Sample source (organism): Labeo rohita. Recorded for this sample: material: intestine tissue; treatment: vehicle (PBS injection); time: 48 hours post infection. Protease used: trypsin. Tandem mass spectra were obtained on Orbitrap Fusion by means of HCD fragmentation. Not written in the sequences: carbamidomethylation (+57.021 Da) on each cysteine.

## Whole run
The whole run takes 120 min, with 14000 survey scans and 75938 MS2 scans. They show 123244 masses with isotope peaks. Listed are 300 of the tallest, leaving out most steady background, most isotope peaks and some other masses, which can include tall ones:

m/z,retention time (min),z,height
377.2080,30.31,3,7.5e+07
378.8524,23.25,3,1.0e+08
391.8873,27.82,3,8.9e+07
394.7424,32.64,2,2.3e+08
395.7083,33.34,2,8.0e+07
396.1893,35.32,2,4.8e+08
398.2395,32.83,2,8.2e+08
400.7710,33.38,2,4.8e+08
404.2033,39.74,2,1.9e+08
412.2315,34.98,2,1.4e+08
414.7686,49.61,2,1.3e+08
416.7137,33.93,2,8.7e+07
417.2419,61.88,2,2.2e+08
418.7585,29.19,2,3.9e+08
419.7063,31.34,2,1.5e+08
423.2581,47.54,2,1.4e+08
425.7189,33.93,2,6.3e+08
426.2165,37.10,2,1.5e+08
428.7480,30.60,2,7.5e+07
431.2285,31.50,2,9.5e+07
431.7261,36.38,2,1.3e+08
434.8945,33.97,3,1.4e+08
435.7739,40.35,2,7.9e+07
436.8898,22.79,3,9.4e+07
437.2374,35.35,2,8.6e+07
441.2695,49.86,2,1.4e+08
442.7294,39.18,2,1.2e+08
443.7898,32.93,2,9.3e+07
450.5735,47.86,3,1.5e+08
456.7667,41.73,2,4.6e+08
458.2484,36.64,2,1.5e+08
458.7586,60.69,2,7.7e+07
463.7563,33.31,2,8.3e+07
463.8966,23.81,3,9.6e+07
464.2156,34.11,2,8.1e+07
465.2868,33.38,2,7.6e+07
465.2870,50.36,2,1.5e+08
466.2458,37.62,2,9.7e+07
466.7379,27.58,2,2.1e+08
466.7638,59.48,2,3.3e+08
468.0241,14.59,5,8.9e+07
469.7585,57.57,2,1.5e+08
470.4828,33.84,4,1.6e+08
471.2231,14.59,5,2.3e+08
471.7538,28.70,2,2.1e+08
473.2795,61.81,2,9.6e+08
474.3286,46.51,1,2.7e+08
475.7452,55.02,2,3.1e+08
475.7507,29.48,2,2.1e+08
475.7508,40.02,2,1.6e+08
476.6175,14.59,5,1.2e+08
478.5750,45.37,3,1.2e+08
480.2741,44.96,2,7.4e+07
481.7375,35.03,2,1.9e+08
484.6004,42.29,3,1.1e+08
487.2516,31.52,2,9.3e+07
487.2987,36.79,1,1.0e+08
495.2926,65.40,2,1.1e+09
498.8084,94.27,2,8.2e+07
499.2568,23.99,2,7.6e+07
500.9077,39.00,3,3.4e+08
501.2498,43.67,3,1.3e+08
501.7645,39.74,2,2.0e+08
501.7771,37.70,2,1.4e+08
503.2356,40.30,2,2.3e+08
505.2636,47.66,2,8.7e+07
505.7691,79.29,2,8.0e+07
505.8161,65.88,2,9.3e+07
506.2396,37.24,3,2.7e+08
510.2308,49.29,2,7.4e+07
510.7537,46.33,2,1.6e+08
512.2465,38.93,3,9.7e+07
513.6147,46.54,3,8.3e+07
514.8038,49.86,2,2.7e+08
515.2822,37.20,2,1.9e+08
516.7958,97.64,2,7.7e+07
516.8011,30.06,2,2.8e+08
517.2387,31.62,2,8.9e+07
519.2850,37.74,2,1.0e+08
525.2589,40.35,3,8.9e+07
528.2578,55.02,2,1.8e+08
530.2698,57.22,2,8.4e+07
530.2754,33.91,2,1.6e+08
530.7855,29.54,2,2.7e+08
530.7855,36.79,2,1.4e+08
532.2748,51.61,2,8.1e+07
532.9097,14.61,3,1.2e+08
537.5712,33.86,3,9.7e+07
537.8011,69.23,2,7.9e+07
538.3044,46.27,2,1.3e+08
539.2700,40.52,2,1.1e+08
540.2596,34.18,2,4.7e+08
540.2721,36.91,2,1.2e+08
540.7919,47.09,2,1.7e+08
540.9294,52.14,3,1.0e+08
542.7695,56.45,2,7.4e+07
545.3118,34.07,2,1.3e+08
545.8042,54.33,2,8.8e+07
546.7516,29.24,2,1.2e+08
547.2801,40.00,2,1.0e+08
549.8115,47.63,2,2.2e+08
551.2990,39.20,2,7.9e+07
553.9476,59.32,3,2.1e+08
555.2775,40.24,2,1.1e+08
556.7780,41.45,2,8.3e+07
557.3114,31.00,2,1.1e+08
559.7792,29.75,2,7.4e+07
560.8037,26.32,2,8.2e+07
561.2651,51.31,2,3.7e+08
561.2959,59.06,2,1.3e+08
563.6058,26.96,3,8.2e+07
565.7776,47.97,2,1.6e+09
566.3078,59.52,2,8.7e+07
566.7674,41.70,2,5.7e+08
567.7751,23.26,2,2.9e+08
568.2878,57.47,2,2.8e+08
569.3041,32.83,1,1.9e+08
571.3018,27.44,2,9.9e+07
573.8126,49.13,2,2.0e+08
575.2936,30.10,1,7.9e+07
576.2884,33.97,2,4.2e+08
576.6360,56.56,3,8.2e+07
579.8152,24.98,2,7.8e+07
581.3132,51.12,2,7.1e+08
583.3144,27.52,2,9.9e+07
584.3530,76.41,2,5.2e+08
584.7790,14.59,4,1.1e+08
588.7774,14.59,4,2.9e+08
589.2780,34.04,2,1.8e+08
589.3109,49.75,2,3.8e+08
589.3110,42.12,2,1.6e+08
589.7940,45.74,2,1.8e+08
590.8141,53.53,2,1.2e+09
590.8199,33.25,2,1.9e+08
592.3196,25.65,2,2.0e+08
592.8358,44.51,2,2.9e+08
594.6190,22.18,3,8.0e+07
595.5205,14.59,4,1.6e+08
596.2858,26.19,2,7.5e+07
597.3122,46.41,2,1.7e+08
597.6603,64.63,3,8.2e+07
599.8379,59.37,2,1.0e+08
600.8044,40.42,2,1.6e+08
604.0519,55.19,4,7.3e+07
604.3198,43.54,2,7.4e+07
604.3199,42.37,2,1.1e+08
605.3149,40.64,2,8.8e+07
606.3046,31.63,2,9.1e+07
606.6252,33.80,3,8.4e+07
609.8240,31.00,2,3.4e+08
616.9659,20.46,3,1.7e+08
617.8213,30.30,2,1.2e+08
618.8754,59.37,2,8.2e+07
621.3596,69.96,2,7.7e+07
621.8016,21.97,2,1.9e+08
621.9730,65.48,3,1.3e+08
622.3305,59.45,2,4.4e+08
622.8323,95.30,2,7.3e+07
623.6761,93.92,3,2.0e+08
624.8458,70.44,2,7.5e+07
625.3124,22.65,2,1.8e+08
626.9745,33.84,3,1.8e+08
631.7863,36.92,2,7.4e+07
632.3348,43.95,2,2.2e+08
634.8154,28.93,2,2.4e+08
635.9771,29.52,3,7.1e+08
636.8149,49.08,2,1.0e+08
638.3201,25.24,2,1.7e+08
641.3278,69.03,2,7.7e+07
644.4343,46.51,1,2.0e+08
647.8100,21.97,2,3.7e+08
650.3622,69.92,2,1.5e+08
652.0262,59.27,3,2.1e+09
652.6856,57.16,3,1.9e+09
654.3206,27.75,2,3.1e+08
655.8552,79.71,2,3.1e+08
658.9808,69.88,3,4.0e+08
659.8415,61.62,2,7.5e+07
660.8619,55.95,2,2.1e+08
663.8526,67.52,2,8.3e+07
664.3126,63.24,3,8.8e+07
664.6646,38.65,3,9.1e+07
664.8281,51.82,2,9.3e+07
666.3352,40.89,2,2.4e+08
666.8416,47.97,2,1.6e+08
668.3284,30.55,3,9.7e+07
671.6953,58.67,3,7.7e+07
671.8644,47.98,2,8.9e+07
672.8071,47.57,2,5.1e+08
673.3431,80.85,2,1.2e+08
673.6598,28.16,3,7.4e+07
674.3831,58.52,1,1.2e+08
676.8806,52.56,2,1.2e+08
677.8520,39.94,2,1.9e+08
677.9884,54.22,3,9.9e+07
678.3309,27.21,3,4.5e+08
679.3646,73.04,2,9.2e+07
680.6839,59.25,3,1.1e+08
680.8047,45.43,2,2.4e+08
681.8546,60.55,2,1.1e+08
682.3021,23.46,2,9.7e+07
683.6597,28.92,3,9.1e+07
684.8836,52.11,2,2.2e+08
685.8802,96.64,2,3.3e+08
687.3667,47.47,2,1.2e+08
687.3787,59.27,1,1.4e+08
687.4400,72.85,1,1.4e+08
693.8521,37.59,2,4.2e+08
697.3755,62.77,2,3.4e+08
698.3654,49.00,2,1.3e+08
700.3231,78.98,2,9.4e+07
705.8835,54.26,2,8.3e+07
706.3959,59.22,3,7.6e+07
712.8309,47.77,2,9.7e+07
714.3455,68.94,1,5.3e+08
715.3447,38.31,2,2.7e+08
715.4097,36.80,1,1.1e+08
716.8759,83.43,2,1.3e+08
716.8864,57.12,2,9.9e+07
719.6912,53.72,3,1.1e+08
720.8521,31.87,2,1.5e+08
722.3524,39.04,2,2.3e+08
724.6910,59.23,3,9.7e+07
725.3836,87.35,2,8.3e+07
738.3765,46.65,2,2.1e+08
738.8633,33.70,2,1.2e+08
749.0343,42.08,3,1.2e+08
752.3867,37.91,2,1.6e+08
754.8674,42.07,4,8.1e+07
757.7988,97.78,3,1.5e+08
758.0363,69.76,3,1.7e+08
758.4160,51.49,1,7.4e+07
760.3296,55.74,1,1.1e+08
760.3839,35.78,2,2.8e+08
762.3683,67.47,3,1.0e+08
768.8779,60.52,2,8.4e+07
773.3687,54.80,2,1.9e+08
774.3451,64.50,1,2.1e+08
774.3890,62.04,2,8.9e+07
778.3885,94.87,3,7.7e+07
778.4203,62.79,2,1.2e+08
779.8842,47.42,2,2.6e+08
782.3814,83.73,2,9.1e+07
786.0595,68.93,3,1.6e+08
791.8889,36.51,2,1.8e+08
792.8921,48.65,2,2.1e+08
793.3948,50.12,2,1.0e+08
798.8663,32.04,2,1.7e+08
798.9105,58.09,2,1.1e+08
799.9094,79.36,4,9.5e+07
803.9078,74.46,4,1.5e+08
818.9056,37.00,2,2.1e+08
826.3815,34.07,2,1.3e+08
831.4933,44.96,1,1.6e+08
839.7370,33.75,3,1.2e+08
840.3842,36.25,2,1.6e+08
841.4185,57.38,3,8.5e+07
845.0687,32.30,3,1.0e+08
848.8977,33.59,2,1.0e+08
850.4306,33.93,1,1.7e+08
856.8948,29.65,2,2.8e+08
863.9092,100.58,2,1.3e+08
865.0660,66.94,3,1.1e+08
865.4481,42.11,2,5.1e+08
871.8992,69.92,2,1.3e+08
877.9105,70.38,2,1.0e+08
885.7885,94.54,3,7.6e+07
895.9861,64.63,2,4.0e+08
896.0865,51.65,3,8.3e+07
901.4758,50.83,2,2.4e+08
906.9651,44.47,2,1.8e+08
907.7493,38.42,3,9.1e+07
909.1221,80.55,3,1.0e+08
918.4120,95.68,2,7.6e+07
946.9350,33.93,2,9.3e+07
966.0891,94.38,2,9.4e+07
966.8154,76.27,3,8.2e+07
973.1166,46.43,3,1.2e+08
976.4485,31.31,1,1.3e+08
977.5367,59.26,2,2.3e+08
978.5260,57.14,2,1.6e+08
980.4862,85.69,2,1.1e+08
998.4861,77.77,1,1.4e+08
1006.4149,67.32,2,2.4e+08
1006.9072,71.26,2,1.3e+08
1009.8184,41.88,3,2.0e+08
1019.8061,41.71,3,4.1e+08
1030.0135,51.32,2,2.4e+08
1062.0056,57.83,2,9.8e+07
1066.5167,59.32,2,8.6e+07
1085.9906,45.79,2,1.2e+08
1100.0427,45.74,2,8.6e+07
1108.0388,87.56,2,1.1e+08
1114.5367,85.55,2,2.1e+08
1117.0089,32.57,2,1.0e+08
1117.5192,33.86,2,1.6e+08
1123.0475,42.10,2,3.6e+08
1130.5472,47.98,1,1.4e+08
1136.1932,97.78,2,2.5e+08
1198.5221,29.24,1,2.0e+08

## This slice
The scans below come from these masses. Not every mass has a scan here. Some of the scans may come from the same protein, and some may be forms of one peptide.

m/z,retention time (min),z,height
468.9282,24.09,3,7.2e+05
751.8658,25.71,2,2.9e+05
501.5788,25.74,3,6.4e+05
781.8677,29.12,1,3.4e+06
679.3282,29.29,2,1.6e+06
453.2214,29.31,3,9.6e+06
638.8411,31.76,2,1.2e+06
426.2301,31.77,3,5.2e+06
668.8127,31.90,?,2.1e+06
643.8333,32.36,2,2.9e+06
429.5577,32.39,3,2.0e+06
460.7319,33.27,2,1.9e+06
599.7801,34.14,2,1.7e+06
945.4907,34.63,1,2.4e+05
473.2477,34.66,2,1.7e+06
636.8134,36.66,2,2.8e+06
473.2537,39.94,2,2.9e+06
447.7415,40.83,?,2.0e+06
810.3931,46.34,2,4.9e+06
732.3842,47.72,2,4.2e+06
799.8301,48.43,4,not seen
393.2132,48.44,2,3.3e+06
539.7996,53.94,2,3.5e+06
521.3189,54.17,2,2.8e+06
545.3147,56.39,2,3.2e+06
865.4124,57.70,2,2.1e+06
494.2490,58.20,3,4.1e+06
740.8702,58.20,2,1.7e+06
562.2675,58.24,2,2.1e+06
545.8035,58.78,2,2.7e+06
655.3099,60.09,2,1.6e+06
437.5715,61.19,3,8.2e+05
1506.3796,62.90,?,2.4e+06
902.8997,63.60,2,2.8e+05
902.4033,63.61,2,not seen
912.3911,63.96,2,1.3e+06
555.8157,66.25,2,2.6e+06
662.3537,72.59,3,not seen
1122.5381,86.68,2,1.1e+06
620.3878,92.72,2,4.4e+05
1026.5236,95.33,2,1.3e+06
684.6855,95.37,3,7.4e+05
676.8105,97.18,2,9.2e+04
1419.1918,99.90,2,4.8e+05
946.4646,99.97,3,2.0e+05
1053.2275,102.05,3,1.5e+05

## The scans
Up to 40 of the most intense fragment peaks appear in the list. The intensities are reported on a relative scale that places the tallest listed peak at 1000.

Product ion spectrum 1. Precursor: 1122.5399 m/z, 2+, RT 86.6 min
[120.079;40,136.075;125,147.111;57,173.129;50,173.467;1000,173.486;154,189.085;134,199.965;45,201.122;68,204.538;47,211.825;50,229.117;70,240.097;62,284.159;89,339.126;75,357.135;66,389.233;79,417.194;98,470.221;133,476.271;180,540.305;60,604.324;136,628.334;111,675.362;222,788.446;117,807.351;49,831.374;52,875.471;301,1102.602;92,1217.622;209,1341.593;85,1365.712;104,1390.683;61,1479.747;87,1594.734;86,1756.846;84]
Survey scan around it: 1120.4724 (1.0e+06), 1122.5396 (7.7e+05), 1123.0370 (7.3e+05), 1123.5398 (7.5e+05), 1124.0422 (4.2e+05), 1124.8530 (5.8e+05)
Best match: TSIDAYDNFDNISLAQSLEK
Reliability: 99%
Protein: a variant or close relative of Clathrin heavy chain (ROHU_012175, A0A498LJQ6)
Assigned peaks: 120.079 (imm(F)); 136.075 (imm(Y)); 147.111 (y1); 173.129 (SI-28 internal); 189.085 (b2); 201.122 (SI internal); 229.117 (ID internal); 284.159 (b3-18); 389.233 (y3); 417.194 (b4); 470.221 (b5-18); 476.271 (y4); 604.324 (y5); 675.362 (y6); 788.446 (y7); 875.471 (y8); 1102.602 (y10); 1217.622 (y11); 1756.846 (y15)

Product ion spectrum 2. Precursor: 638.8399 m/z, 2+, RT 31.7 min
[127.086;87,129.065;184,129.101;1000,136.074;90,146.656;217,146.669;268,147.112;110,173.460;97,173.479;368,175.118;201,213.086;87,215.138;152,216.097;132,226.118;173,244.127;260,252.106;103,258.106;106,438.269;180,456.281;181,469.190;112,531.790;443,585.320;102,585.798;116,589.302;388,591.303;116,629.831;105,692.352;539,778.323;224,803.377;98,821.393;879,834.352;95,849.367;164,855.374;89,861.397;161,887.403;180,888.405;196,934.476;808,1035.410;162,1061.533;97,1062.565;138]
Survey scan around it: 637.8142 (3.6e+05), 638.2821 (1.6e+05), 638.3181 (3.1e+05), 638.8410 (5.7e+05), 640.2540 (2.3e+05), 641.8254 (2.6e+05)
Best match: VDKLETSESLR
Reliability: 99%
Protein: Clathrin heavy chain (ROHU_012175, A0A498LJQ6)
Assigned peaks: 175.118 (y1); 244.127 (DK internal); 438.269 (b4-18); 456.281 (b4); 531.790 (y9^2+); 585.320 (b5); 589.302 (y10^2+); 591.303 (y5); 629.831 (p-18^2+); 692.352 (y6); 803.377 (y7-18); 821.393 (y7); 934.476 (y8); 1062.565 (y9)

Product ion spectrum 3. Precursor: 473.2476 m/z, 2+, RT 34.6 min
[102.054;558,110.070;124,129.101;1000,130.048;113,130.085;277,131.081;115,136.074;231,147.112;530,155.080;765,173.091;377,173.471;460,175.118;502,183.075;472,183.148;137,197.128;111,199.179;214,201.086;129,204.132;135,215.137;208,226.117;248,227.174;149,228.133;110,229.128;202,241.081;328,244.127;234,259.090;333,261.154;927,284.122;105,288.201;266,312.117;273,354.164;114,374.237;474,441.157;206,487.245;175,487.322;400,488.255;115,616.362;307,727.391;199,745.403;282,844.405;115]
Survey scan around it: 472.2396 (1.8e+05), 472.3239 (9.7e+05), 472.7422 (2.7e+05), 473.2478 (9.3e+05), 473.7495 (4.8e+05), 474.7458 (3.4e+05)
Best match: EAEELLNK
Reliability: 99%
Protein: Laminin subunit beta-2-like isoform X1 (ROHU_034846, A0A498L2K9)
Assigned peaks: 102.054 (a1); 129.101 (y1-18); 130.085 (y1-17); 147.112 (y1); 173.091 (a2); 183.075 (b2-18); 199.179 (LL-28 internal); 201.086 (b2); 227.174 (LL internal); 228.133 (LN internal); 241.081 (EE-18 internal); 244.127 (y2-17); 259.090 (EE internal); 261.154 (y2); 312.117 (b3-18); 374.237 (y3); 441.157 (b4-18); 487.322 (y4); 616.362 (y5); 727.391 (y6-18); 745.403 (y6)

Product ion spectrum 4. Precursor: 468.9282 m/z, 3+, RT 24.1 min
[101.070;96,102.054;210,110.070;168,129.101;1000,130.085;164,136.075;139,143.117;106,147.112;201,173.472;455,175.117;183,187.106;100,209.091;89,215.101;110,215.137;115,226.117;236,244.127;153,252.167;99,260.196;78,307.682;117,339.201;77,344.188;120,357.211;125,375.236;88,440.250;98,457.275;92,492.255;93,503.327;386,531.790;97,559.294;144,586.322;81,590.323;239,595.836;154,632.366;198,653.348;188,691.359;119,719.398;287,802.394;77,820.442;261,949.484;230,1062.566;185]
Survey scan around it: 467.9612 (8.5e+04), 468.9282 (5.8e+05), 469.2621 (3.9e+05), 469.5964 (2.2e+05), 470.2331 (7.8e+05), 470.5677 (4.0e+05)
Against scan 2, this peptide measures about 128.10 Da heavier. Moved by the same mass, divided by the ion's charge: that scan's y5 to 719.398 (y6 here), y6 to 820.442 (y7 here), y7 to 949.484 (y8 here), y8 to 1062.566 (y9 here), y9^2+ to 595.836 (y10^2+ here).
Best match: VDKLETSESLRK
Reliability: 99%
Protein: Clathrin heavy chain (ROHU_012175, A0A498LJQ6)
Assigned peaks: 102.054 (imm(E)); 129.101 (y1-18); 130.085 (y1-17); 147.112 (y1); 187.106 (a2); 215.101 (b2); 252.167 (y4^2+); 307.682 (y5-18^2+); 357.211 (DKL internal); 503.327 (y4); 531.790 (y9^2+); 595.836 (y10^2+); 632.366 (y5); 653.348 (y11^2+); 719.398 (y6); 820.442 (y7); 949.484 (y8); 1062.566 (y9)

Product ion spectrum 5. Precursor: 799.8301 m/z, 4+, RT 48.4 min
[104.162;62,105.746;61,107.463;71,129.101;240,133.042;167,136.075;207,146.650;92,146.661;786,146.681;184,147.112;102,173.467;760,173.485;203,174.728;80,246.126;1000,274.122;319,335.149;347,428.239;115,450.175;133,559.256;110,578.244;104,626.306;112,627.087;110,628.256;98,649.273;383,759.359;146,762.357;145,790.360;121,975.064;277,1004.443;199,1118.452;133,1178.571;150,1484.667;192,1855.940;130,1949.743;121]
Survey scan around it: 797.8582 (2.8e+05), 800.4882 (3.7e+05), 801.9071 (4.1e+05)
Best match: CLYNTDGHSCSECKPGYYGNALAQDCR
Reliability: 90%
Protein: Laminin subunit beta-2-like isoform X1 (ROHU_034846, A0A498L2K9)
Assigned peaks: 133.042 (a1); 136.075 (imm(Y)); 246.126 (a2); 274.122 (b2); 335.149 (y2); 450.175 (y3); 578.244 (y4); 649.273 (y5); 762.357 (y6); 975.064 (y25^3+); 1004.443 (y9); 1118.452 (y19^2+); 1484.667 (y13)

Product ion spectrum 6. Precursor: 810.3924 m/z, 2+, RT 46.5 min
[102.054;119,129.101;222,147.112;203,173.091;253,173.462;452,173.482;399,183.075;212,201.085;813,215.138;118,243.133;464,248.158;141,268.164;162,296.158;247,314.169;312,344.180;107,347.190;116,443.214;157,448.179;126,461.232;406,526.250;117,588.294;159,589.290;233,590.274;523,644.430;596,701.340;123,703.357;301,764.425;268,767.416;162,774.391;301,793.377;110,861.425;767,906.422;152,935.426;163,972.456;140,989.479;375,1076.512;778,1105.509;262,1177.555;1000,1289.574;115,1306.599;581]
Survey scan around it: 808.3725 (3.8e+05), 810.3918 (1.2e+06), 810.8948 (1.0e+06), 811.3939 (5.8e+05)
Best match: EALETSQSAIENAEK
Reliability: 99%
Protein: Laminin subunit beta-2-like isoform X1 (ROHU_034846, A0A498L2K9)
Assigned peaks: 102.054 (a1); 129.101 (y1-18); 147.112 (y1); 173.091 (a2); 183.075 (b2-18); 201.085 (b2); 215.138 (LE-28 internal); 243.133 (LE internal); 296.158 (b3-18); 314.169 (b3); 344.180 (LET internal); 347.190 (y3); 443.214 (b4); 461.232 (y4); 526.250 (b5-18); 589.290 (y11^2+); 590.274 (y5); 701.340 (y13-18^2+); 703.357 (y6); 774.391 (y7); 861.425 (y8); 972.456 (y9-17); 989.479 (y9); 1076.512 (y10); 1177.555 (y11); 1289.574 (y12-17); 1306.599 (y12)

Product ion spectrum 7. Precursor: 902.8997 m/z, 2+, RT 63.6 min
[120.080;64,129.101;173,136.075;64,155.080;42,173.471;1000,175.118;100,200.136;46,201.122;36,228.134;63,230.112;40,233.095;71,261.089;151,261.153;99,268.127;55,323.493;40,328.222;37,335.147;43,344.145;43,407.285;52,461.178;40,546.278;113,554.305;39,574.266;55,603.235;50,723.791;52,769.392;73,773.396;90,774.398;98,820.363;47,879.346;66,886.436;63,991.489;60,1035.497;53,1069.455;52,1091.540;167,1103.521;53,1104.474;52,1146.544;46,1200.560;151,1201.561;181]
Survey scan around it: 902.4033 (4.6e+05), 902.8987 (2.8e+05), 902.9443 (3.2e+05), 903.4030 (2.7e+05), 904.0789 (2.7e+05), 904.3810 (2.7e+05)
Best match: MELDDPNSEPELVCR via the M+1 peak
Reliability: 90%
Protein: Pituitary adenylate cyclase-activating polypeptide type I receptor-like protein (ROHU_003720, A0A498NTV4)
Assigned peaks: 175.118 (y1); 233.095 (a2); 261.089 (b2); 335.147 (y2); 773.396 (y6); 774.398 (y6 13C); 1200.560 (y10); 1201.561 (y10 13C)

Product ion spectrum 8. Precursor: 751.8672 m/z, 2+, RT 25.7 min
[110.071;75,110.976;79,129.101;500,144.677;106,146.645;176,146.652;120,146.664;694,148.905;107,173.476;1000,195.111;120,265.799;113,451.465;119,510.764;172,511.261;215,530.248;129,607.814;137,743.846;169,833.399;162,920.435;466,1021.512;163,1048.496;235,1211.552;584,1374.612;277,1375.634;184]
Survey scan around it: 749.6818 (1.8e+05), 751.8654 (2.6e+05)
Best match: KYYQSSLNSEQR
Reliability: 90%
Protein: Laminin subunit beta-2-like isoform X1 (ROHU_034846, A0A498L2K9)
Assigned peaks: 833.399 (y7); 920.435 (y8); 1048.496 (y9); 1211.552 (y10); 1374.612 (y11)

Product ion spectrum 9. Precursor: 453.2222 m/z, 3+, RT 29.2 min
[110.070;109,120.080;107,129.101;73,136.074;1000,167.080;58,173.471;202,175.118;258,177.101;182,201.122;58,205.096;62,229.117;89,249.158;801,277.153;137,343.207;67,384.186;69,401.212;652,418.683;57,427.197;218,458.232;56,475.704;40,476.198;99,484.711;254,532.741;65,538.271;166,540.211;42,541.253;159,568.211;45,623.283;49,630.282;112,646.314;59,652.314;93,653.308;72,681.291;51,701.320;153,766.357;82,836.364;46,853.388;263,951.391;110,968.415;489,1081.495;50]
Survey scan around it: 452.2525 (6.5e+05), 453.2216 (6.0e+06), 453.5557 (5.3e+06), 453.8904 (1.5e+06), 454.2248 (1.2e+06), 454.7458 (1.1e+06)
Best match: IYIDSNNHPER
Reliability: 99%
Protein: Clathrin heavy chain (ROHU_012175, A0A498LJQ6)
Assigned peaks: 110.070 (imm(H)); 136.074 (imm(Y)); 175.118 (y1); 201.122 (ID-28 internal); 229.117 (ID internal); 249.158 (a2); 277.153 (b2); 384.186 (y3-17); 401.212 (y3); 418.683 (y7-17^2+); 427.197 (y7^2+); 475.704 (y8-18^2+); 476.198 (y8-17^2+); 484.711 (y8^2+); 532.741 (y9-17^2+); 538.271 (y4); 541.253 (y9^2+); 652.314 (y5); 766.357 (y6); 836.364 (y7-17); 853.388 (y7); 951.391 (y8-17); 968.415 (y8); 1081.495 (y9)

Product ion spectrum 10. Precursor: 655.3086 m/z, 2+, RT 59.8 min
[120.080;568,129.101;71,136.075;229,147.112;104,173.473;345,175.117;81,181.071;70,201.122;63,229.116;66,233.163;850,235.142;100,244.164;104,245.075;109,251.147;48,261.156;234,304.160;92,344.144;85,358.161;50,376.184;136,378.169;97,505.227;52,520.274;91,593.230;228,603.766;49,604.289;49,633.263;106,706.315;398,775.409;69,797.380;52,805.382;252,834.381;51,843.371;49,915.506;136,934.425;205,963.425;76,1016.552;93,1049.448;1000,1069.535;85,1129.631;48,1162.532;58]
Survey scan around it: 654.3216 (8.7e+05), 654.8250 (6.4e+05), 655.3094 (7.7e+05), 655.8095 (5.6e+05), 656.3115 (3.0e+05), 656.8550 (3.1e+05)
Best match: FIDEVICEER
Reliability: 99%
Protein: Laminin subunit beta-2-like isoform X1 (ROHU_034846, A0A498L2K9)
Assigned peaks: 120.080 (imm(F)); 175.117 (y1); 201.122 (ID-28 internal); 229.116 (ID internal); 233.163 (a2); 245.075 (DE internal); 261.156 (b2); 304.160 (y2); 344.144 (DEV internal); 358.161 (IDE internal); 376.184 (b3); 505.227 (b4); 593.230 (y4); 604.289 (b5); 706.315 (y5); 805.382 (y6); 934.425 (y7); 1049.448 (y8); 1162.532 (y9)

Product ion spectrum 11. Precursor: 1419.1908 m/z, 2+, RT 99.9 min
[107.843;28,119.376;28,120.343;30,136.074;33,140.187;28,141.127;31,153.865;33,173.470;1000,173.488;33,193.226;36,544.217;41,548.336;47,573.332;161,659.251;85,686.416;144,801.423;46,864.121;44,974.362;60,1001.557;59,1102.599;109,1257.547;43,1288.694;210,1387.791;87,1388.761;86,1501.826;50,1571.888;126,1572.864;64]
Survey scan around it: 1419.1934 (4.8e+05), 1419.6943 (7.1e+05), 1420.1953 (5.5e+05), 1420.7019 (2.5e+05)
Best match: YEPESTEDWEALVSVTSLDLPTSLR
Reliability: 90%
Protein: Laminin subunit beta-2-like isoform X1 (ROHU_034846, A0A498L2K9)
Assigned peaks: 136.074 (imm(Y)); 573.332 (y5); 659.251 (PESTED internal); 686.416 (y6); 1001.557 (y9); 1102.599 (y10); 1288.694 (y12); 1571.888 (y15)

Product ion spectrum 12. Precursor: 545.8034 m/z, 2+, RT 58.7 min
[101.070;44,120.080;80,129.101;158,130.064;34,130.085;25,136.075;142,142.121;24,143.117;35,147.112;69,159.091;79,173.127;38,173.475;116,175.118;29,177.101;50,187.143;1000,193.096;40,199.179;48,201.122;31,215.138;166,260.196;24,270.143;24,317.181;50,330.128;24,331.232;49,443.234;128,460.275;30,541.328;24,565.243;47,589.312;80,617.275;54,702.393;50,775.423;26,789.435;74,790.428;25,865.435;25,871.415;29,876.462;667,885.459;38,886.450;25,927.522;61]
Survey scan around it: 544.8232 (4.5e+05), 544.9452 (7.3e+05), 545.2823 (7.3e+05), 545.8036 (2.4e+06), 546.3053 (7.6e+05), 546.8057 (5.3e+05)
Best match: TISSLEEALK
Reliability: 99%
Protein: Prostaglandin reductase 1 (H4Q32_001730, A0ABQ8MLQ4)
Assigned peaks: 129.101 (y1-18); 130.085 (y1-17); 147.112 (y1); 173.127 (IS-28 internal); 187.143 (a2); 201.122 (IS internal); 215.138 (b2); 260.196 (y2); 330.128 (EEA internal); 331.232 (y3); 460.275 (y4); 589.312 (y5); 702.393 (y6); 789.435 (y7); 876.462 (y8)

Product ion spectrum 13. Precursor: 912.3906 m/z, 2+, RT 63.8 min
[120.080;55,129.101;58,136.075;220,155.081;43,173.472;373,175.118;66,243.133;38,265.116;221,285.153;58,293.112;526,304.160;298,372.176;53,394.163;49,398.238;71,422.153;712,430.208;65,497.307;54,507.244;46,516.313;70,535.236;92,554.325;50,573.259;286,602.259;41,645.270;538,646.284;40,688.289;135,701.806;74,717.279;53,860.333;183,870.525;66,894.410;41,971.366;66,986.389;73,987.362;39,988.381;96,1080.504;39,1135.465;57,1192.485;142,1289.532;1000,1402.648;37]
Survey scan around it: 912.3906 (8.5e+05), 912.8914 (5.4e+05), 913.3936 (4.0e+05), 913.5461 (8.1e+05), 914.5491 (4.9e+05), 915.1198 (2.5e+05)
Best match: YEELPGFQGDDGPDER
Reliability: 99%
Protein: Laminin subunit beta-2-like isoform X1 (ROHU_034846, A0A498L2K9)
Assigned peaks: 120.080 (imm(F)); 136.075 (imm(Y)); 155.081 (PG internal); 175.118 (y1); 243.133 (EL internal); 265.116 (a2); 293.112 (b2); 304.160 (y2); 372.176 (EEL internal); 394.163 (a3); 422.153 (b3); 430.208 (PGFQ internal); 507.244 (a4); 535.236 (b4); 573.259 (y5); 645.270 (y12^2+); 688.289 (y6); 701.806 (y13^2+); 860.333 (y8); 971.366 (y9-17); 1135.465 (y10); 1192.485 (y11); 1289.532 (y12)

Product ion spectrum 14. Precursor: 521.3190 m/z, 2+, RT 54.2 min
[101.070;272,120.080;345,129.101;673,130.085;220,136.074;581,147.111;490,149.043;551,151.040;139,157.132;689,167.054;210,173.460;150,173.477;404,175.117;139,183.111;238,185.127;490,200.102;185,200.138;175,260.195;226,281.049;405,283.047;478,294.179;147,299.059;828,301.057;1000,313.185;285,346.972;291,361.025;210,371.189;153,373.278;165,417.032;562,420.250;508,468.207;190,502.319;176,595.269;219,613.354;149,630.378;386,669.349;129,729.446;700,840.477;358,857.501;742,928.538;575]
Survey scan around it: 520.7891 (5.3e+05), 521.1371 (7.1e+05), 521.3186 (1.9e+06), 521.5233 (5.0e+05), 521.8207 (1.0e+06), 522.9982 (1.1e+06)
Best match: LAQVQELIK
Reliability: 99%
Protein: Laminin subunit beta-2-like isoform X1 (ROHU_034846, A0A498L2K9)
Assigned peaks: 101.070 (imm(Q)); 129.101 (y1-18); 130.085 (y1-17); 147.111 (y1); 157.132 (a2); 185.127 (b2); 200.102 (AQ internal); 260.195 (y2); 313.185 (b3); 371.189 (QEL internal); 373.278 (y3); 420.250 (y7-18^2+); 502.319 (y4); 613.354 (y5-17); 630.378 (y5); 669.349 (b6); 729.446 (y6); 840.477 (y7-17); 857.501 (y7); 928.538 (y8)

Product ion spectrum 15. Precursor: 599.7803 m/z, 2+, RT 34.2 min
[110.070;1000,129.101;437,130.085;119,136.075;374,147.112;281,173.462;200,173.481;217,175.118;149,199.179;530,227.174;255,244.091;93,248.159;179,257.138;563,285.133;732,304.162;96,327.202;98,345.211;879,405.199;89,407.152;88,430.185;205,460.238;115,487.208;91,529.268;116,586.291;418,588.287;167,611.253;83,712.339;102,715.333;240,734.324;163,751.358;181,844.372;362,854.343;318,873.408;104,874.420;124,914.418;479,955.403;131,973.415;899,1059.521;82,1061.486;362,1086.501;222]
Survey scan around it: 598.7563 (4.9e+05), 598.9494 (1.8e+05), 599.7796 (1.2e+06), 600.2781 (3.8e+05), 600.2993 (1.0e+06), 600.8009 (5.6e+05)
Best match: HFYYQDPTK
Reliability: 99%
Protein: Laminin subunit beta-2-like isoform X1 (ROHU_034846, A0A498L2K9)
Assigned peaks: 110.070 (imm(H)); 129.101 (y1-18); 130.085 (y1-17); 136.075 (imm(Y)); 147.112 (y1); 244.091 (QD internal); 248.159 (y2); 257.138 (a2); 285.133 (b2); 327.202 (y3-18); 345.211 (y3); 407.152 (YQD internal); 430.185 (b3-18); 460.238 (y4); 611.253 (b4); 734.324 (y6-17); 751.358 (y6); 854.343 (b6); 914.418 (y7); 1061.486 (y8)

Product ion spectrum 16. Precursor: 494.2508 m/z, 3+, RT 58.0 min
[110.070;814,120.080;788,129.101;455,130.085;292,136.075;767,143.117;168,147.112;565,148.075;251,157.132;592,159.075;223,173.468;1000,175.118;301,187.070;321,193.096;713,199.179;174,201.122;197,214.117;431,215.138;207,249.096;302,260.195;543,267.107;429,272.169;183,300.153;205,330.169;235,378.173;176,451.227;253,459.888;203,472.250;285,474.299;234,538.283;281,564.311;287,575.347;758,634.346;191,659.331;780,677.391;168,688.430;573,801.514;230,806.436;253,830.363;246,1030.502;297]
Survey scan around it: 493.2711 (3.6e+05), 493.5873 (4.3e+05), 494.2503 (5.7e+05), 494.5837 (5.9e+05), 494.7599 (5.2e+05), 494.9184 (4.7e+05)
Best match: ALEHYTDLYDIK
Reliability: 90%
Protein: Clathrin heavy chain (ROHU_012175, A0A498LJQ6)
Assigned peaks: 110.070 (imm(H)); 129.101 (y1-18); 130.085 (y1-17); 136.075 (imm(Y)); 147.112 (y1); 157.132 (a2); 260.195 (y2); 451.227 (b4); 538.283 (y4); 634.346 (y5-17); 830.363 (b7); 1030.502 (y8)

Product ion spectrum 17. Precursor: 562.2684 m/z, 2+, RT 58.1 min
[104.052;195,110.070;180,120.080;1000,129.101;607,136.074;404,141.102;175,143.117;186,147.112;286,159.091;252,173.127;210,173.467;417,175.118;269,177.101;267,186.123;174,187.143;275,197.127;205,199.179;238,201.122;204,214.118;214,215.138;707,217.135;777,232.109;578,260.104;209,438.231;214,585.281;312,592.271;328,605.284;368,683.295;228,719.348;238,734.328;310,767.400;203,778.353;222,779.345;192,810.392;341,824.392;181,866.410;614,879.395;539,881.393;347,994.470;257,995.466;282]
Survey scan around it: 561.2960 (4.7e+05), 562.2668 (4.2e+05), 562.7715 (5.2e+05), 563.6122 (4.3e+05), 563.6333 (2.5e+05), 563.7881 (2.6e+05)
Best match: MLTWMQEGK
Reliability: 99%
Protein: Prostaglandin reductase 1 (H4Q32_001730, A0ABQ8MLQ4)
Assigned peaks: 104.052 (imm(M)); 129.101 (y1-18); 147.112 (y1); 159.091 (imm(W)); 186.123 (y2-18); 217.135 (a2); 592.271 (y5); 778.353 (y6); 879.395 (y7)

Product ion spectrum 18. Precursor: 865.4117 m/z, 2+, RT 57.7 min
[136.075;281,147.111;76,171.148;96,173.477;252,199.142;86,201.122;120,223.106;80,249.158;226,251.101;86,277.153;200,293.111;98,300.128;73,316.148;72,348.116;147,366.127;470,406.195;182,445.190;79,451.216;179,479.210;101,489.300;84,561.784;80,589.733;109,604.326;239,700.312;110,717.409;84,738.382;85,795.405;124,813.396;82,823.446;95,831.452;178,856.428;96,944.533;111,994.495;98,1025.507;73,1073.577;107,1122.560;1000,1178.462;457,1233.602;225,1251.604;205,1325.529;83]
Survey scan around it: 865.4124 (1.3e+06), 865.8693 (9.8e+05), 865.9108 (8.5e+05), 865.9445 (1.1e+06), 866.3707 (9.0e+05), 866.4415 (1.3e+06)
Best match: YSDIEPSTEGEVIYK
Reliability: 90%
Protein: Laminin subunit beta-2-like isoform X1 (ROHU_034846, A0A498L2K9)
Assigned peaks: 136.075 (imm(Y)); 147.111 (y1); 223.106 (a2); 249.158 (IY-28 internal); 251.101 (b2); 277.153 (IY internal); 316.148 (SDI internal); 348.116 (b3-18); 366.127 (b3); 445.190 (SDIE internal); 451.216 (a4); 479.210 (b4); 561.784 (y10^2+); 1025.507 (y9); 1122.560 (y10); 1233.602 (y11-18); 1251.604 (y11)

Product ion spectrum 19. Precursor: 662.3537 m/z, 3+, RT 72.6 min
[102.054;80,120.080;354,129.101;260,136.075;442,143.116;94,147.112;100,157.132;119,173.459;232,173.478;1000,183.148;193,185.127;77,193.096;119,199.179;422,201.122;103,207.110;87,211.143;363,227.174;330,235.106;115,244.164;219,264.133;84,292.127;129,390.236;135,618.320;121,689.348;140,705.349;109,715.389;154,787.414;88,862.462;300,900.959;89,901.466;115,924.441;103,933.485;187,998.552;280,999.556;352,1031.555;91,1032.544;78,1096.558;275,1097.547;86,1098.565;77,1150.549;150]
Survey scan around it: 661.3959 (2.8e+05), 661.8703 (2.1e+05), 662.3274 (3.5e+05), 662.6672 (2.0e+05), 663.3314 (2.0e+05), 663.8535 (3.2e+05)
Best match: LASTLVHLGEFQAAVDSAR
Reliability: 60%
Not ruled out: anything else (prob. 40%)
Protein: a variant or close relative of Clathrin heavy chain (ROHU_012175, A0A498LJQ6), if the peptide is right
Assigned peaks: 102.054 (imm(E)); 120.080 (imm(F)); 157.132 (a2); 185.127 (b2); 244.164 (a3); 618.320 (y6); 689.348 (y7); 900.959 (y17^2+); 901.466 (y17^2+ 13C); 1150.549 (y11)
Apparently also in the isolation window: LLYAFAEATVPK (2+), giving 147.112 (y1); 227.174 (b2); 390.236 (b3); 715.389 (y7); 862.462 (y8); 1096.558 (y10)

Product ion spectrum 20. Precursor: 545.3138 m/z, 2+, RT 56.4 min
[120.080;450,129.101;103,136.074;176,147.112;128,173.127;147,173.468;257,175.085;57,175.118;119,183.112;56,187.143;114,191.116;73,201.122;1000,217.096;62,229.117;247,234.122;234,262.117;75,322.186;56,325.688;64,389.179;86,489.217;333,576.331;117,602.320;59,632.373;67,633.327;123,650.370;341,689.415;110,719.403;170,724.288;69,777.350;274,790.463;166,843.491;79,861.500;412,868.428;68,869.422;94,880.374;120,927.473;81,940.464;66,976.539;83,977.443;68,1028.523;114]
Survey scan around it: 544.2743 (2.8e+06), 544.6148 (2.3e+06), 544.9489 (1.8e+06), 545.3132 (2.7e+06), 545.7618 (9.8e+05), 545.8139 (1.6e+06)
Best match: DIATLTQTVK
Reliability: 99%
Protein: Laminin subunit beta-2-like isoform X1 (ROHU_034846, A0A498L2K9)
Assigned peaks: 129.101 (y1-18); 147.112 (y1); 201.122 (a2); 229.117 (b2); 576.331 (y5); 689.415 (y6); 790.463 (y7); 843.491 (y8-18); 861.500 (y8)

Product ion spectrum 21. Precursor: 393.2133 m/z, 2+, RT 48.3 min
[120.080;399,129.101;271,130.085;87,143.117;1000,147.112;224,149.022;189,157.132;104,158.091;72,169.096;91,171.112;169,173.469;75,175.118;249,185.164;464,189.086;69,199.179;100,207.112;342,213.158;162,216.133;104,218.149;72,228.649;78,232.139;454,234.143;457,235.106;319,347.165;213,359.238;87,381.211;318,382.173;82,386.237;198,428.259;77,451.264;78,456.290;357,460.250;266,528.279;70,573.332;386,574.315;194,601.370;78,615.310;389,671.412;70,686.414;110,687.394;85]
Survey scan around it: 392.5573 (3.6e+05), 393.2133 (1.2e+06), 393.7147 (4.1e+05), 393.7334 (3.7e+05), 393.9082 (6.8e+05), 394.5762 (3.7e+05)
Best match: AVSFFSK
Reliability: 99%
Protein: Clathrin heavy chain (ROHU_012175, A0A498LJQ6)
Assigned peaks: 120.080 (imm(F)); 129.101 (y1-18); 130.085 (y1-17); 143.117 (a2); 147.112 (y1); 171.112 (b2); 216.133 (y2-18); 234.143 (y2); 381.211 (y3); 382.173 (SFF internal); 528.279 (y4); 615.310 (y5)
Apparently also in the isolation window: VLIIDGR (2+), giving 175.118 (y1); 213.158 (b2); 232.139 (y2); 347.165 (y3); 460.250 (y4); 573.332 (y5); 686.414 (y6)

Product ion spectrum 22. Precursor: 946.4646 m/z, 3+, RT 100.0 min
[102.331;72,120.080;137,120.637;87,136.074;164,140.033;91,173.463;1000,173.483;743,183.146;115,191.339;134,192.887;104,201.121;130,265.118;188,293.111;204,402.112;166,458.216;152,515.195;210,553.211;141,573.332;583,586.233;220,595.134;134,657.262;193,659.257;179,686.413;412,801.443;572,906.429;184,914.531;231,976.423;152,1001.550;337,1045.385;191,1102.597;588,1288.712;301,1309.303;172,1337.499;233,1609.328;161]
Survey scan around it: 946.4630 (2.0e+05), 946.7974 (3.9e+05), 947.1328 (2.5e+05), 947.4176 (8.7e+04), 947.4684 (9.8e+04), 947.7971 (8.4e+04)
The same neutral mass as scan 11, at another charge and at about the same time. Recurring here: scan 11's y5, y6, y9, y10 and y12.
Best match: YEPESTEDWEALVSVTSLDLPTSLR
Reliability: 90%
Protein: Laminin subunit beta-2-like isoform X1 (ROHU_034846, A0A498L2K9)
Assigned peaks: 136.074 (imm(Y)); 201.121 (VT internal); 265.118 (a2); 293.111 (b2); 573.332 (y5); 686.413 (y6); 801.443 (y7); 914.531 (y8); 1001.550 (y9); 1102.597 (y10); 1288.712 (y12); 1337.499 (b11)

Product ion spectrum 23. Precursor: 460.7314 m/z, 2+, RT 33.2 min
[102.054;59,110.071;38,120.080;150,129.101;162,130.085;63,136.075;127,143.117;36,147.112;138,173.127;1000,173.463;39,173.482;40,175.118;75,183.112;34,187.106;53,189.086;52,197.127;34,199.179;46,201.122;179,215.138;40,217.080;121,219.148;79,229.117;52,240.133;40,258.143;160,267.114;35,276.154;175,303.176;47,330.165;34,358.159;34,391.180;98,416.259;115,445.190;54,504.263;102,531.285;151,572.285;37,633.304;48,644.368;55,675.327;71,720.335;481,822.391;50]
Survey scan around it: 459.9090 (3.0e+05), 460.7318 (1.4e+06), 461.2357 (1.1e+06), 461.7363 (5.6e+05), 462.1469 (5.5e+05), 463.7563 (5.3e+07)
Best match: SLSELDEK
Reliability: 99%
Protein: Laminin subunit beta-2-like isoform X1 (ROHU_034846, A0A498L2K9)
Assigned peaks: 102.054 (imm(E)); 129.101 (y1-18); 130.085 (y1-17); 147.112 (y1); 173.127 (a2); 183.112 (b2-18); 189.086 (SE-28 internal); 201.122 (b2); 217.080 (SE internal); 229.117 (LD internal); 258.143 (y2-18); 276.154 (y2); 330.165 (LSE internal); 358.159 (ELD internal); 391.180 (y3); 445.190 (SELD internal); 504.263 (y4); 633.304 (y5); 720.335 (y6)

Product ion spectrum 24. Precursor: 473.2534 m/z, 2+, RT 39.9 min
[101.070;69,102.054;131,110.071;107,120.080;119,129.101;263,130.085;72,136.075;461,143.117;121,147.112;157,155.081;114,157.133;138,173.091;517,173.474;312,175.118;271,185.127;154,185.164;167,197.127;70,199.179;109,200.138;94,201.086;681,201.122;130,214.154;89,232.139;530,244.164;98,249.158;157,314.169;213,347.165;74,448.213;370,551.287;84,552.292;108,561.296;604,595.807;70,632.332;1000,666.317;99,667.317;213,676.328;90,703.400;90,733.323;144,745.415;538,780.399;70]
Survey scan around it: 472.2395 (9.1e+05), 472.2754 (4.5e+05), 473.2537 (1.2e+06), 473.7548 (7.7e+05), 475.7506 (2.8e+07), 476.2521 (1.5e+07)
Best match: AEIALTDGR
Reliability: 99%
Protein: Laminin subunit beta-2-like isoform X1 (ROHU_034846, A0A498L2K9)
Assigned peaks: 102.054 (imm(E)); 157.133 (IA-28 internal); 173.091 (a2); 175.118 (y1); 185.127 (IA internal); 201.086 (b2); 232.139 (y2); 314.169 (b3); 347.165 (y3); 448.213 (y4); 561.296 (y5); 632.332 (y6); 745.415 (y7)

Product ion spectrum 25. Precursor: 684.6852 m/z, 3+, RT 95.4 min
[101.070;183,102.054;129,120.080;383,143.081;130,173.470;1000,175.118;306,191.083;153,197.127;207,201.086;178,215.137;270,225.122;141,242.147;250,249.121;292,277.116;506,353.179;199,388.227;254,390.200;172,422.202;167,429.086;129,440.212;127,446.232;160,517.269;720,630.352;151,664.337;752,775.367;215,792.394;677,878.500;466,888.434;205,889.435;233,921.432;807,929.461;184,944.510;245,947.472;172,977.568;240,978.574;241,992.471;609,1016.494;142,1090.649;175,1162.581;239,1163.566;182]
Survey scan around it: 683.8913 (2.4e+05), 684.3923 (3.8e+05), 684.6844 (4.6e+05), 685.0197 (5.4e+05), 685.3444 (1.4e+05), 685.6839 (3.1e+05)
Best match: ELQSFLTAGLAEQFENVR
Reliability: 99%
Protein: Laminin subunit beta-2-like isoform X1 (ROHU_034846, A0A498L2K9)
Assigned peaks: 101.070 (imm(Q)); 102.054 (a1); 120.080 (imm(F)); 175.118 (y1); 201.086 (AE internal); 215.137 (a2); 225.122 (b2-18); 242.147 (LQ internal); 249.121 (FE-28 internal); 277.116 (FE internal); 353.179 (b3-18); 388.227 (y3); 440.212 (b4-18); 517.269 (y4); 664.337 (y5); 775.367 (y6-17); 792.394 (y6); 921.432 (y7); 929.461 (b9-18); 947.472 (b9); 992.471 (y8); 1162.581 (y10)

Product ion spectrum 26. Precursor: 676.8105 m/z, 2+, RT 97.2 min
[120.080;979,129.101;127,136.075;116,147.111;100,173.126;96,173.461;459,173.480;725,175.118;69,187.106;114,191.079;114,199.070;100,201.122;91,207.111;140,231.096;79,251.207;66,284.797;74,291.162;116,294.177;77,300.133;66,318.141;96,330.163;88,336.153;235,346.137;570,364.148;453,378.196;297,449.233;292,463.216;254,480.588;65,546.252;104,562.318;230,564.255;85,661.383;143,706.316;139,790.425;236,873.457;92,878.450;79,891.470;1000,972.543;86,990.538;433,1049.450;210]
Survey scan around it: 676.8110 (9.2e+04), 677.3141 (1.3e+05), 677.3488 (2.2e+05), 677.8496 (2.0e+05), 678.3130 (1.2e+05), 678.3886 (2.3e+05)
Best match: [Carbamyl]-FIDEVICEER
Reliability: 40%
Not ruled out: anything else (prob. 60%)
Protein: Laminin subunit beta-2-like isoform X1 (ROHU_034846, A0A498L2K9), if the peptide is right
Assigned peaks: 120.080 (imm(F)); 175.118 (y1); 191.079 (b1); 706.316 (y5); 1049.450 (b8)

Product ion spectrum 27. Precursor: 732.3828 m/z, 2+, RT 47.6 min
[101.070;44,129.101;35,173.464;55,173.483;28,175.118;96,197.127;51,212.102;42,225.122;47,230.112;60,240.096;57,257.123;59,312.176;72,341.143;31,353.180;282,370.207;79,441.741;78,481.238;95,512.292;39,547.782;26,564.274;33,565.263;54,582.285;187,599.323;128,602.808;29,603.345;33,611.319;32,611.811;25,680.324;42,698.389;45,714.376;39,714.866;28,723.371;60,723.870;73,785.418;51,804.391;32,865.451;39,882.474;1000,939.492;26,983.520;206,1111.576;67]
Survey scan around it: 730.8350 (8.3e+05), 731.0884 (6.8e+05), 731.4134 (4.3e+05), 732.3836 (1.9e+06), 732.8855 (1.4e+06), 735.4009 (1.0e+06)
Best match: [Gln->pyro-Glu]-QLQQTPSVSTVHR
Reliability: 99%
Protein: a variant or close relative of Laminin subunit beta-2-like isoform X1 (ROHU_034846, A0A498L2K9)
Assigned peaks: 101.070 (imm(Q)); 175.118 (y1); 197.127 (a2); 212.102 (QT-18 internal); 225.122 (b2); 230.112 (QT internal); 257.123 (QQ internal); 312.176 (y2); 353.180 (b3); 370.207 (LQQ internal); 441.741 (y8^2+); 481.238 (b4); 512.292 (y4); 547.782 (y10-17^2+); 564.274 (b5-18); 565.263 (b5-17); 582.285 (b5); 599.323 (y5); 611.319 (y11-18^2+); 611.811 (y11-17^2+); 698.389 (y6); 723.371 (p-18^2+); 723.870 (p-17^2+); 785.418 (y7); 882.474 (y8); 983.520 (y9); 1111.576 (y10)

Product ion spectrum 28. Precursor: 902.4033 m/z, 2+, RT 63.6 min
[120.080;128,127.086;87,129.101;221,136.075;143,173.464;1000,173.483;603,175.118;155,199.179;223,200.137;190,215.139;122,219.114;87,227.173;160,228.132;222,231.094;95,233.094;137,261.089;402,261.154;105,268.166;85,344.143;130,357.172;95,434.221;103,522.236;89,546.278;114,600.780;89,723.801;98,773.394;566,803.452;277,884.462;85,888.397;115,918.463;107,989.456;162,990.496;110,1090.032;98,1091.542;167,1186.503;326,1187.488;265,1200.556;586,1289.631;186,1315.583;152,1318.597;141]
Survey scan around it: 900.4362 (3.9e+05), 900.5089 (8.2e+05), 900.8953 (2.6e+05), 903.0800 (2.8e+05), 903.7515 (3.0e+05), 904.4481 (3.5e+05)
Best match: MELDDPNSEPELVCR
Reliability: 90%
Protein: Pituitary adenylate cyclase-activating polypeptide type I receptor-like protein (ROHU_003720, A0A498NTV4)
Assigned peaks: 175.118 (y1); 233.094 (a2); 261.089 (b2); 344.143 (LDD internal); 434.221 (y3); 600.780 (y10^2+); 773.394 (y6); 989.456 (y8); 1200.556 (y10); 1315.583 (y11)

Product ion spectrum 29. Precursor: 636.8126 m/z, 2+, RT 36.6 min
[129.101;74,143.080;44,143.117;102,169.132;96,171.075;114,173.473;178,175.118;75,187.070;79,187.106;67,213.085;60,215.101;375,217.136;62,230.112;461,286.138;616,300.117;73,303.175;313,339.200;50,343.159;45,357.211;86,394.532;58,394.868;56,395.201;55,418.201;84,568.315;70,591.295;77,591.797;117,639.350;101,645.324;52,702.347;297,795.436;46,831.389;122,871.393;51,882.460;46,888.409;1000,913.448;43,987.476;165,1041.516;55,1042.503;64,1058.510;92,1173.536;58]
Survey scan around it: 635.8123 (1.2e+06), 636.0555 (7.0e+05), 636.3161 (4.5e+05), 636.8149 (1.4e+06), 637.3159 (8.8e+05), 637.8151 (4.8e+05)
Best match: VDAVGEGNIDQR
Reliability: 99%
Protein: Laminin subunit beta-2-like isoform X1 (ROHU_034846, A0A498L2K9)
Assigned peaks: 175.118 (y1); 187.070 (DA internal); 187.106 (a2); 215.101 (b2); 286.138 (b3); 303.175 (y2); 343.159 (NID internal); 418.201 (y3); 645.324 (y5); 702.347 (y6); 831.389 (y7); 888.409 (y8); 987.476 (y9); 1058.510 (y10); 1173.536 (y11)

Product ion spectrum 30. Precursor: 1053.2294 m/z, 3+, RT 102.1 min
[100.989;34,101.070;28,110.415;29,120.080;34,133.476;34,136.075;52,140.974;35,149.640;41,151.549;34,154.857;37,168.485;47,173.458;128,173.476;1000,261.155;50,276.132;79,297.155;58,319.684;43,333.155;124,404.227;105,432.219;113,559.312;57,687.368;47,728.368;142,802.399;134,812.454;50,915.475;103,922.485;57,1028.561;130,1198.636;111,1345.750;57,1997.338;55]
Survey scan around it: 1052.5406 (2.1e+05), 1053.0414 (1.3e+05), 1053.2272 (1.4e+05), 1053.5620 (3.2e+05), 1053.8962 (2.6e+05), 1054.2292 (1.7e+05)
Best match: FQGVPAQPGQTSPLLQYFGILLDQGQLNK
Reliability: 90%
Protein: Clathrin heavy chain (ROHU_012175, A0A498LJQ6)
Assigned peaks: 101.070 (imm(Q)); 120.080 (imm(F)); 136.075 (imm(Y)); 261.155 (y2); 276.132 (b2); 297.155 (PAQ internal); 333.155 (b3); 404.227 (a4); 432.219 (b4); 559.312 (y5); 687.368 (y6); 728.368 (b7); 802.399 (y7); 915.475 (y8); 1028.561 (y9); 1345.750 (y12)

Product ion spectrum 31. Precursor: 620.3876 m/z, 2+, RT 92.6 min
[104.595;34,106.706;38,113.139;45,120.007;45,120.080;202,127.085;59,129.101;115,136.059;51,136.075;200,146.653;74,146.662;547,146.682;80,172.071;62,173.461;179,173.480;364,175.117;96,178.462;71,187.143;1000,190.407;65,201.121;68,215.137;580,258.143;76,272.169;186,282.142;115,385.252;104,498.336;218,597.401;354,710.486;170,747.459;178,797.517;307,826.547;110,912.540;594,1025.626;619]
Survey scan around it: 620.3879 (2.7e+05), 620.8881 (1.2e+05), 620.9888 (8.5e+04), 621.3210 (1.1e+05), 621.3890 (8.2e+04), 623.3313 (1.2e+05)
Best match: TLIDSLVLIPR
Reliability: 99%
Protein: Laminin subunit beta-2-like isoform X1 (ROHU_034846, A0A498L2K9)
Assigned peaks: 175.117 (y1); 187.143 (a2); 201.121 (SL internal); 215.137 (b2); 272.169 (y2); 385.252 (y3); 498.336 (y4); 597.401 (y5); 710.486 (y6); 797.517 (y7); 912.540 (y8); 1025.626 (y9)

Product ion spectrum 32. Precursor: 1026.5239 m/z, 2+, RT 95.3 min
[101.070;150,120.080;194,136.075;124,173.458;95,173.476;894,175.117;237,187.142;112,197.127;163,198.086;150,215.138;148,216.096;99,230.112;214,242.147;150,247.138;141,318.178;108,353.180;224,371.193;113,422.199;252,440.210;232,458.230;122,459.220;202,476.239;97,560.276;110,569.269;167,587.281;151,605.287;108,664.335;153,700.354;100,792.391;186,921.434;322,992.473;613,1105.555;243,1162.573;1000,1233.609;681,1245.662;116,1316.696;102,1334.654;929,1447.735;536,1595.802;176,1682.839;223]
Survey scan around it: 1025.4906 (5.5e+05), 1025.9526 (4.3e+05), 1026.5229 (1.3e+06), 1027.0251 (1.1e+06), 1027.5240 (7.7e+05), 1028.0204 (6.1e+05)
Same neutral mass as scan 25, at another charge and at about the same time. Recurring here: scan 25's y1, y5, y6, y7, y8 and y10.
Best match: ELQSFLTAGLAEQFENVR
Reliability: 99%
Protein: Laminin subunit beta-2-like isoform X1 (ROHU_034846, A0A498L2K9)
Assigned peaks: 101.070 (imm(Q)); 120.080 (imm(F)); 175.117 (y1); 198.086 (QS-18 internal); 215.138 (a2); 216.096 (QS internal); 230.112 (TAG internal); 242.147 (LQ internal); 353.180 (b3-18); 371.193 (b3); 440.210 (b4-18); 587.281 (b5-18); 605.287 (b5); 664.335 (y5); 700.354 (b6-18); 792.391 (y6); 921.434 (y7); 992.473 (y8); 1105.555 (y9); 1162.573 (y10); 1233.609 (y11); 1334.654 (y12); 1447.735 (y13)

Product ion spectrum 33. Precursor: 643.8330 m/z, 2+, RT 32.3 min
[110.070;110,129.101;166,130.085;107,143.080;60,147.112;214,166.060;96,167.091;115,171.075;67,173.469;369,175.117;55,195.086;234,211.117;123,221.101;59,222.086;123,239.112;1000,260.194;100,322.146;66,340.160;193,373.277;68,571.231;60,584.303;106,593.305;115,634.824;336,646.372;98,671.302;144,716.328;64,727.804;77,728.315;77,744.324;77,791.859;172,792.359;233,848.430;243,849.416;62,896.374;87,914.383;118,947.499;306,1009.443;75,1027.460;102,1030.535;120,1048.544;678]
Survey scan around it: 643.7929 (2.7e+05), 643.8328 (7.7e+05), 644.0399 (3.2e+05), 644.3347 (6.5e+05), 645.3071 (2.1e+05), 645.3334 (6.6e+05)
Best match: THTVSDGSELIK
Reliability: 99%
Protein: Prostaglandin reductase 1 (H4Q32_001730, A0ABQ8MLQ4)
Assigned peaks: 110.070 (imm(H)); 129.101 (y1-18); 130.085 (y1-17); 147.112 (y1); 211.117 (a2); 221.101 (b2-18); 239.112 (b2); 260.194 (y2); 322.146 (b3-18); 340.160 (b3); 373.277 (y3); 584.303 (y11-18^2+); 593.305 (y11^2+); 634.824 (p-18^2+); 646.372 (y6); 848.430 (y8); 896.374 (b9-18); 914.383 (b9); 947.499 (y9); 1009.443 (b10-18); 1027.460 (b10); 1030.535 (y10-18); 1048.544 (y10)

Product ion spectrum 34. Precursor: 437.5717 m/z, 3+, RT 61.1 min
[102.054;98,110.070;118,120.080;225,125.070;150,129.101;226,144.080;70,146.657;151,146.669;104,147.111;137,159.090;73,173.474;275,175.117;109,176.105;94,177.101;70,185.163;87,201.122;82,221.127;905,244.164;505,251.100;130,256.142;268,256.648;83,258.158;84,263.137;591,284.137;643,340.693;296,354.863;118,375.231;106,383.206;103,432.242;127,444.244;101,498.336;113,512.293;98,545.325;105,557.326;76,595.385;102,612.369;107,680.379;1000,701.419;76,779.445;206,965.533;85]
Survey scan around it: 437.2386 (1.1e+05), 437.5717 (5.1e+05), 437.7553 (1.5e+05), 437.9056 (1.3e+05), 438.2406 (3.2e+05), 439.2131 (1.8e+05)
Best match: TFPWVPAHSLR
Reliability: 99%
Protein: Laminin subunit beta-2-like isoform X1 (ROHU_034846, A0A498L2K9)
Assigned peaks: 110.070 (imm(H)); 120.080 (imm(F)); 159.090 (imm(W)); 175.117 (y1); 201.122 (SL internal); 221.127 (a2); 256.142 (PW-28 internal); 256.648 (y4^2+); 284.137 (PW internal); 340.693 (y6^2+); 354.863 (y9^3+); 375.231 (y3); 383.206 (PWV internal); 512.293 (y4); 680.379 (y6); 779.445 (y7); 965.533 (y8)

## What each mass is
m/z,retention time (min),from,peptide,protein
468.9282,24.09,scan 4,VDKLETSESLRK,Clathrin heavy chain (A0A498LJQ6)
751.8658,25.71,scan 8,KYYQSSLNSEQR,Laminin subunit beta-2-like isoform X1 (A0A498L2K9)
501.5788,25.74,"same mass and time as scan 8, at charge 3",KYYQSSLNSEQR,Laminin subunit beta-2-like isoform X1 (A0A498L2K9)
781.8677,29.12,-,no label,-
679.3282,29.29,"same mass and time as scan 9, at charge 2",IYIDSNNHPER,Clathrin heavy chain (A0A498LJQ6)
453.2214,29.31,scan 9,IYIDSNNHPER,Clathrin heavy chain (A0A498LJQ6)
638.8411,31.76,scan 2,VDKLETSESLR,Clathrin heavy chain (A0A498LJQ6)
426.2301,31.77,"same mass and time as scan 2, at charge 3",VDKLETSESLR,Clathrin heavy chain (A0A498LJQ6)
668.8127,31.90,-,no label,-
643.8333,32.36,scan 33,THTVSDGSELIK,Prostaglandin reductase 1 (A0ABQ8MLQ4)
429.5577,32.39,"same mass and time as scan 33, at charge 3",THTVSDGSELIK,Prostaglandin reductase 1 (A0ABQ8MLQ4)
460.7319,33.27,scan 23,SLSELDEK,Laminin subunit beta-2-like isoform X1 (A0A498L2K9)
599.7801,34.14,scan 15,HFYYQDPTK,Laminin subunit beta-2-like isoform X1 (A0A498L2K9)
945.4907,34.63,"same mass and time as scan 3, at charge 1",EAEELLNK,Laminin subunit beta-2-like isoform X1 (A0A498L2K9)
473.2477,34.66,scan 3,EAEELLNK,Laminin subunit beta-2-like isoform X1 (A0A498L2K9)
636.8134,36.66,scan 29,VDAVGEGNIDQR,Laminin subunit beta-2-like isoform X1 (A0A498L2K9)
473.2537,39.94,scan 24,AEIALTDGR,Laminin subunit beta-2-like isoform X1 (A0A498L2K9)
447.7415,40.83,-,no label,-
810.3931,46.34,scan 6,EALETSQSAIENAEK,Laminin subunit beta-2-like isoform X1 (A0A498L2K9)
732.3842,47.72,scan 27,[Gln->pyro-Glu]-QLQQTPSVSTVHR,a variant or close relative of Laminin subunit beta-2-like isoform X1 (A0A498L2K9)
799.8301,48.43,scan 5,CLYNTDGHSCSECKPGYYGNALAQDCR,Laminin subunit beta-2-like isoform X1 (A0A498L2K9)
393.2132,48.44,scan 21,AVSFFSK,Clathrin heavy chain (A0A498LJQ6)
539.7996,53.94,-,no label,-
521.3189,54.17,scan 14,LAQVQELIK,Laminin subunit beta-2-like isoform X1 (A0A498L2K9)
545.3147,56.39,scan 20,DIATLTQTVK,Laminin subunit beta-2-like isoform X1 (A0A498L2K9)
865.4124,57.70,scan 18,YSDIEPSTEGEVIYK,Laminin subunit beta-2-like isoform X1 (A0A498L2K9)
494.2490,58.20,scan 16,ALEHYTDLYDIK,Clathrin heavy chain (A0A498LJQ6)
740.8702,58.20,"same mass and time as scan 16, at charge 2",ALEHYTDLYDIK,Clathrin heavy chain (A0A498LJQ6)
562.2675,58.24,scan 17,MLTWMQEGK,Prostaglandin reductase 1 (A0ABQ8MLQ4)
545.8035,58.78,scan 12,TISSLEEALK,Prostaglandin reductase 1 (A0ABQ8MLQ4)
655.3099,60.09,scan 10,FIDEVICEER,Laminin subunit beta-2-like isoform X1 (A0A498L2K9)
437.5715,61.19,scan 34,TFPWVPAHSLR,Laminin subunit beta-2-like isoform X1 (A0A498L2K9)
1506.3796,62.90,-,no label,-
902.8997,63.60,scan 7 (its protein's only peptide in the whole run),MELDDPNSEPELVCR via the M+1 peak,Pituitary adenylate cyclase-activating polypeptide type I receptor-like protein (A0A498NTV4) (rests on one peptide)
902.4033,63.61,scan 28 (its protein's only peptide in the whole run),MELDDPNSEPELVCR,Pituitary adenylate cyclase-activating polypeptide type I receptor-like protein (A0A498NTV4) (rests on one peptide)
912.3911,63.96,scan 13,YEELPGFQGDDGPDER,Laminin subunit beta-2-like isoform X1 (A0A498L2K9)
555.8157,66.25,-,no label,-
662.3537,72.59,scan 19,LASTLVHLGEFQAAVDSAR (uncertain),"a variant or close relative of Clathrin heavy chain (A0A498LJQ6), if the peptide is right"
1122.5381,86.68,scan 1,TSIDAYDNFDNISLAQSLEK,a variant or close relative of Clathrin heavy chain (A0A498LJQ6)
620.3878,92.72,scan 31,TLIDSLVLIPR,Laminin subunit beta-2-like isoform X1 (A0A498L2K9)
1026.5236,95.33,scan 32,ELQSFLTAGLAEQFENVR,Laminin subunit beta-2-like isoform X1 (A0A498L2K9)
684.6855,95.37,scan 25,ELQSFLTAGLAEQFENVR,Laminin subunit beta-2-like isoform X1 (A0A498L2K9)
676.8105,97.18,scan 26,[Carbamyl]-FIDEVICEER (only a guess),"Laminin subunit beta-2-like isoform X1 (A0A498L2K9), if the peptide is right"
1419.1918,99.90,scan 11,YEPESTEDWEALVSVTSLDLPTSLR,Laminin subunit beta-2-like isoform X1 (A0A498L2K9)
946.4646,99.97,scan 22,YEPESTEDWEALVSVTSLDLPTSLR,Laminin subunit beta-2-like isoform X1 (A0A498L2K9)
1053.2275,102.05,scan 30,FQGVPAQPGQTSPLLQYFGILLDQGQLNK,Clathrin heavy chain (A0A498LJQ6)

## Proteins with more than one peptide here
- Scans 1, 2, 4, 9, 16, 21 and 30: 7 peptides of Clathrin heavy chain (ROHU_012175, A0A498LJQ6) or of its close relatives. Scan 19 may belong here too.
- Scans 3, 5, 6, 8, 10, 11, 13, 14, 15, 18, 20, 22, 23, 24, 25, 27, 29, 31, 32 and 34: 18 peptides of Laminin subunit beta-2-like isoform X1 (ROHU_034846, A0A498L2K9) or of its close relatives. Scan 26 may belong here too.
- Scans 12, 17 and 33: 3 peptides of Prostaglandin reductase 1 (H4Q32_001730, A0ABQ8MLQ4). These scans cover residues 94-105, 196-205 and 287-295 of its 655 residues.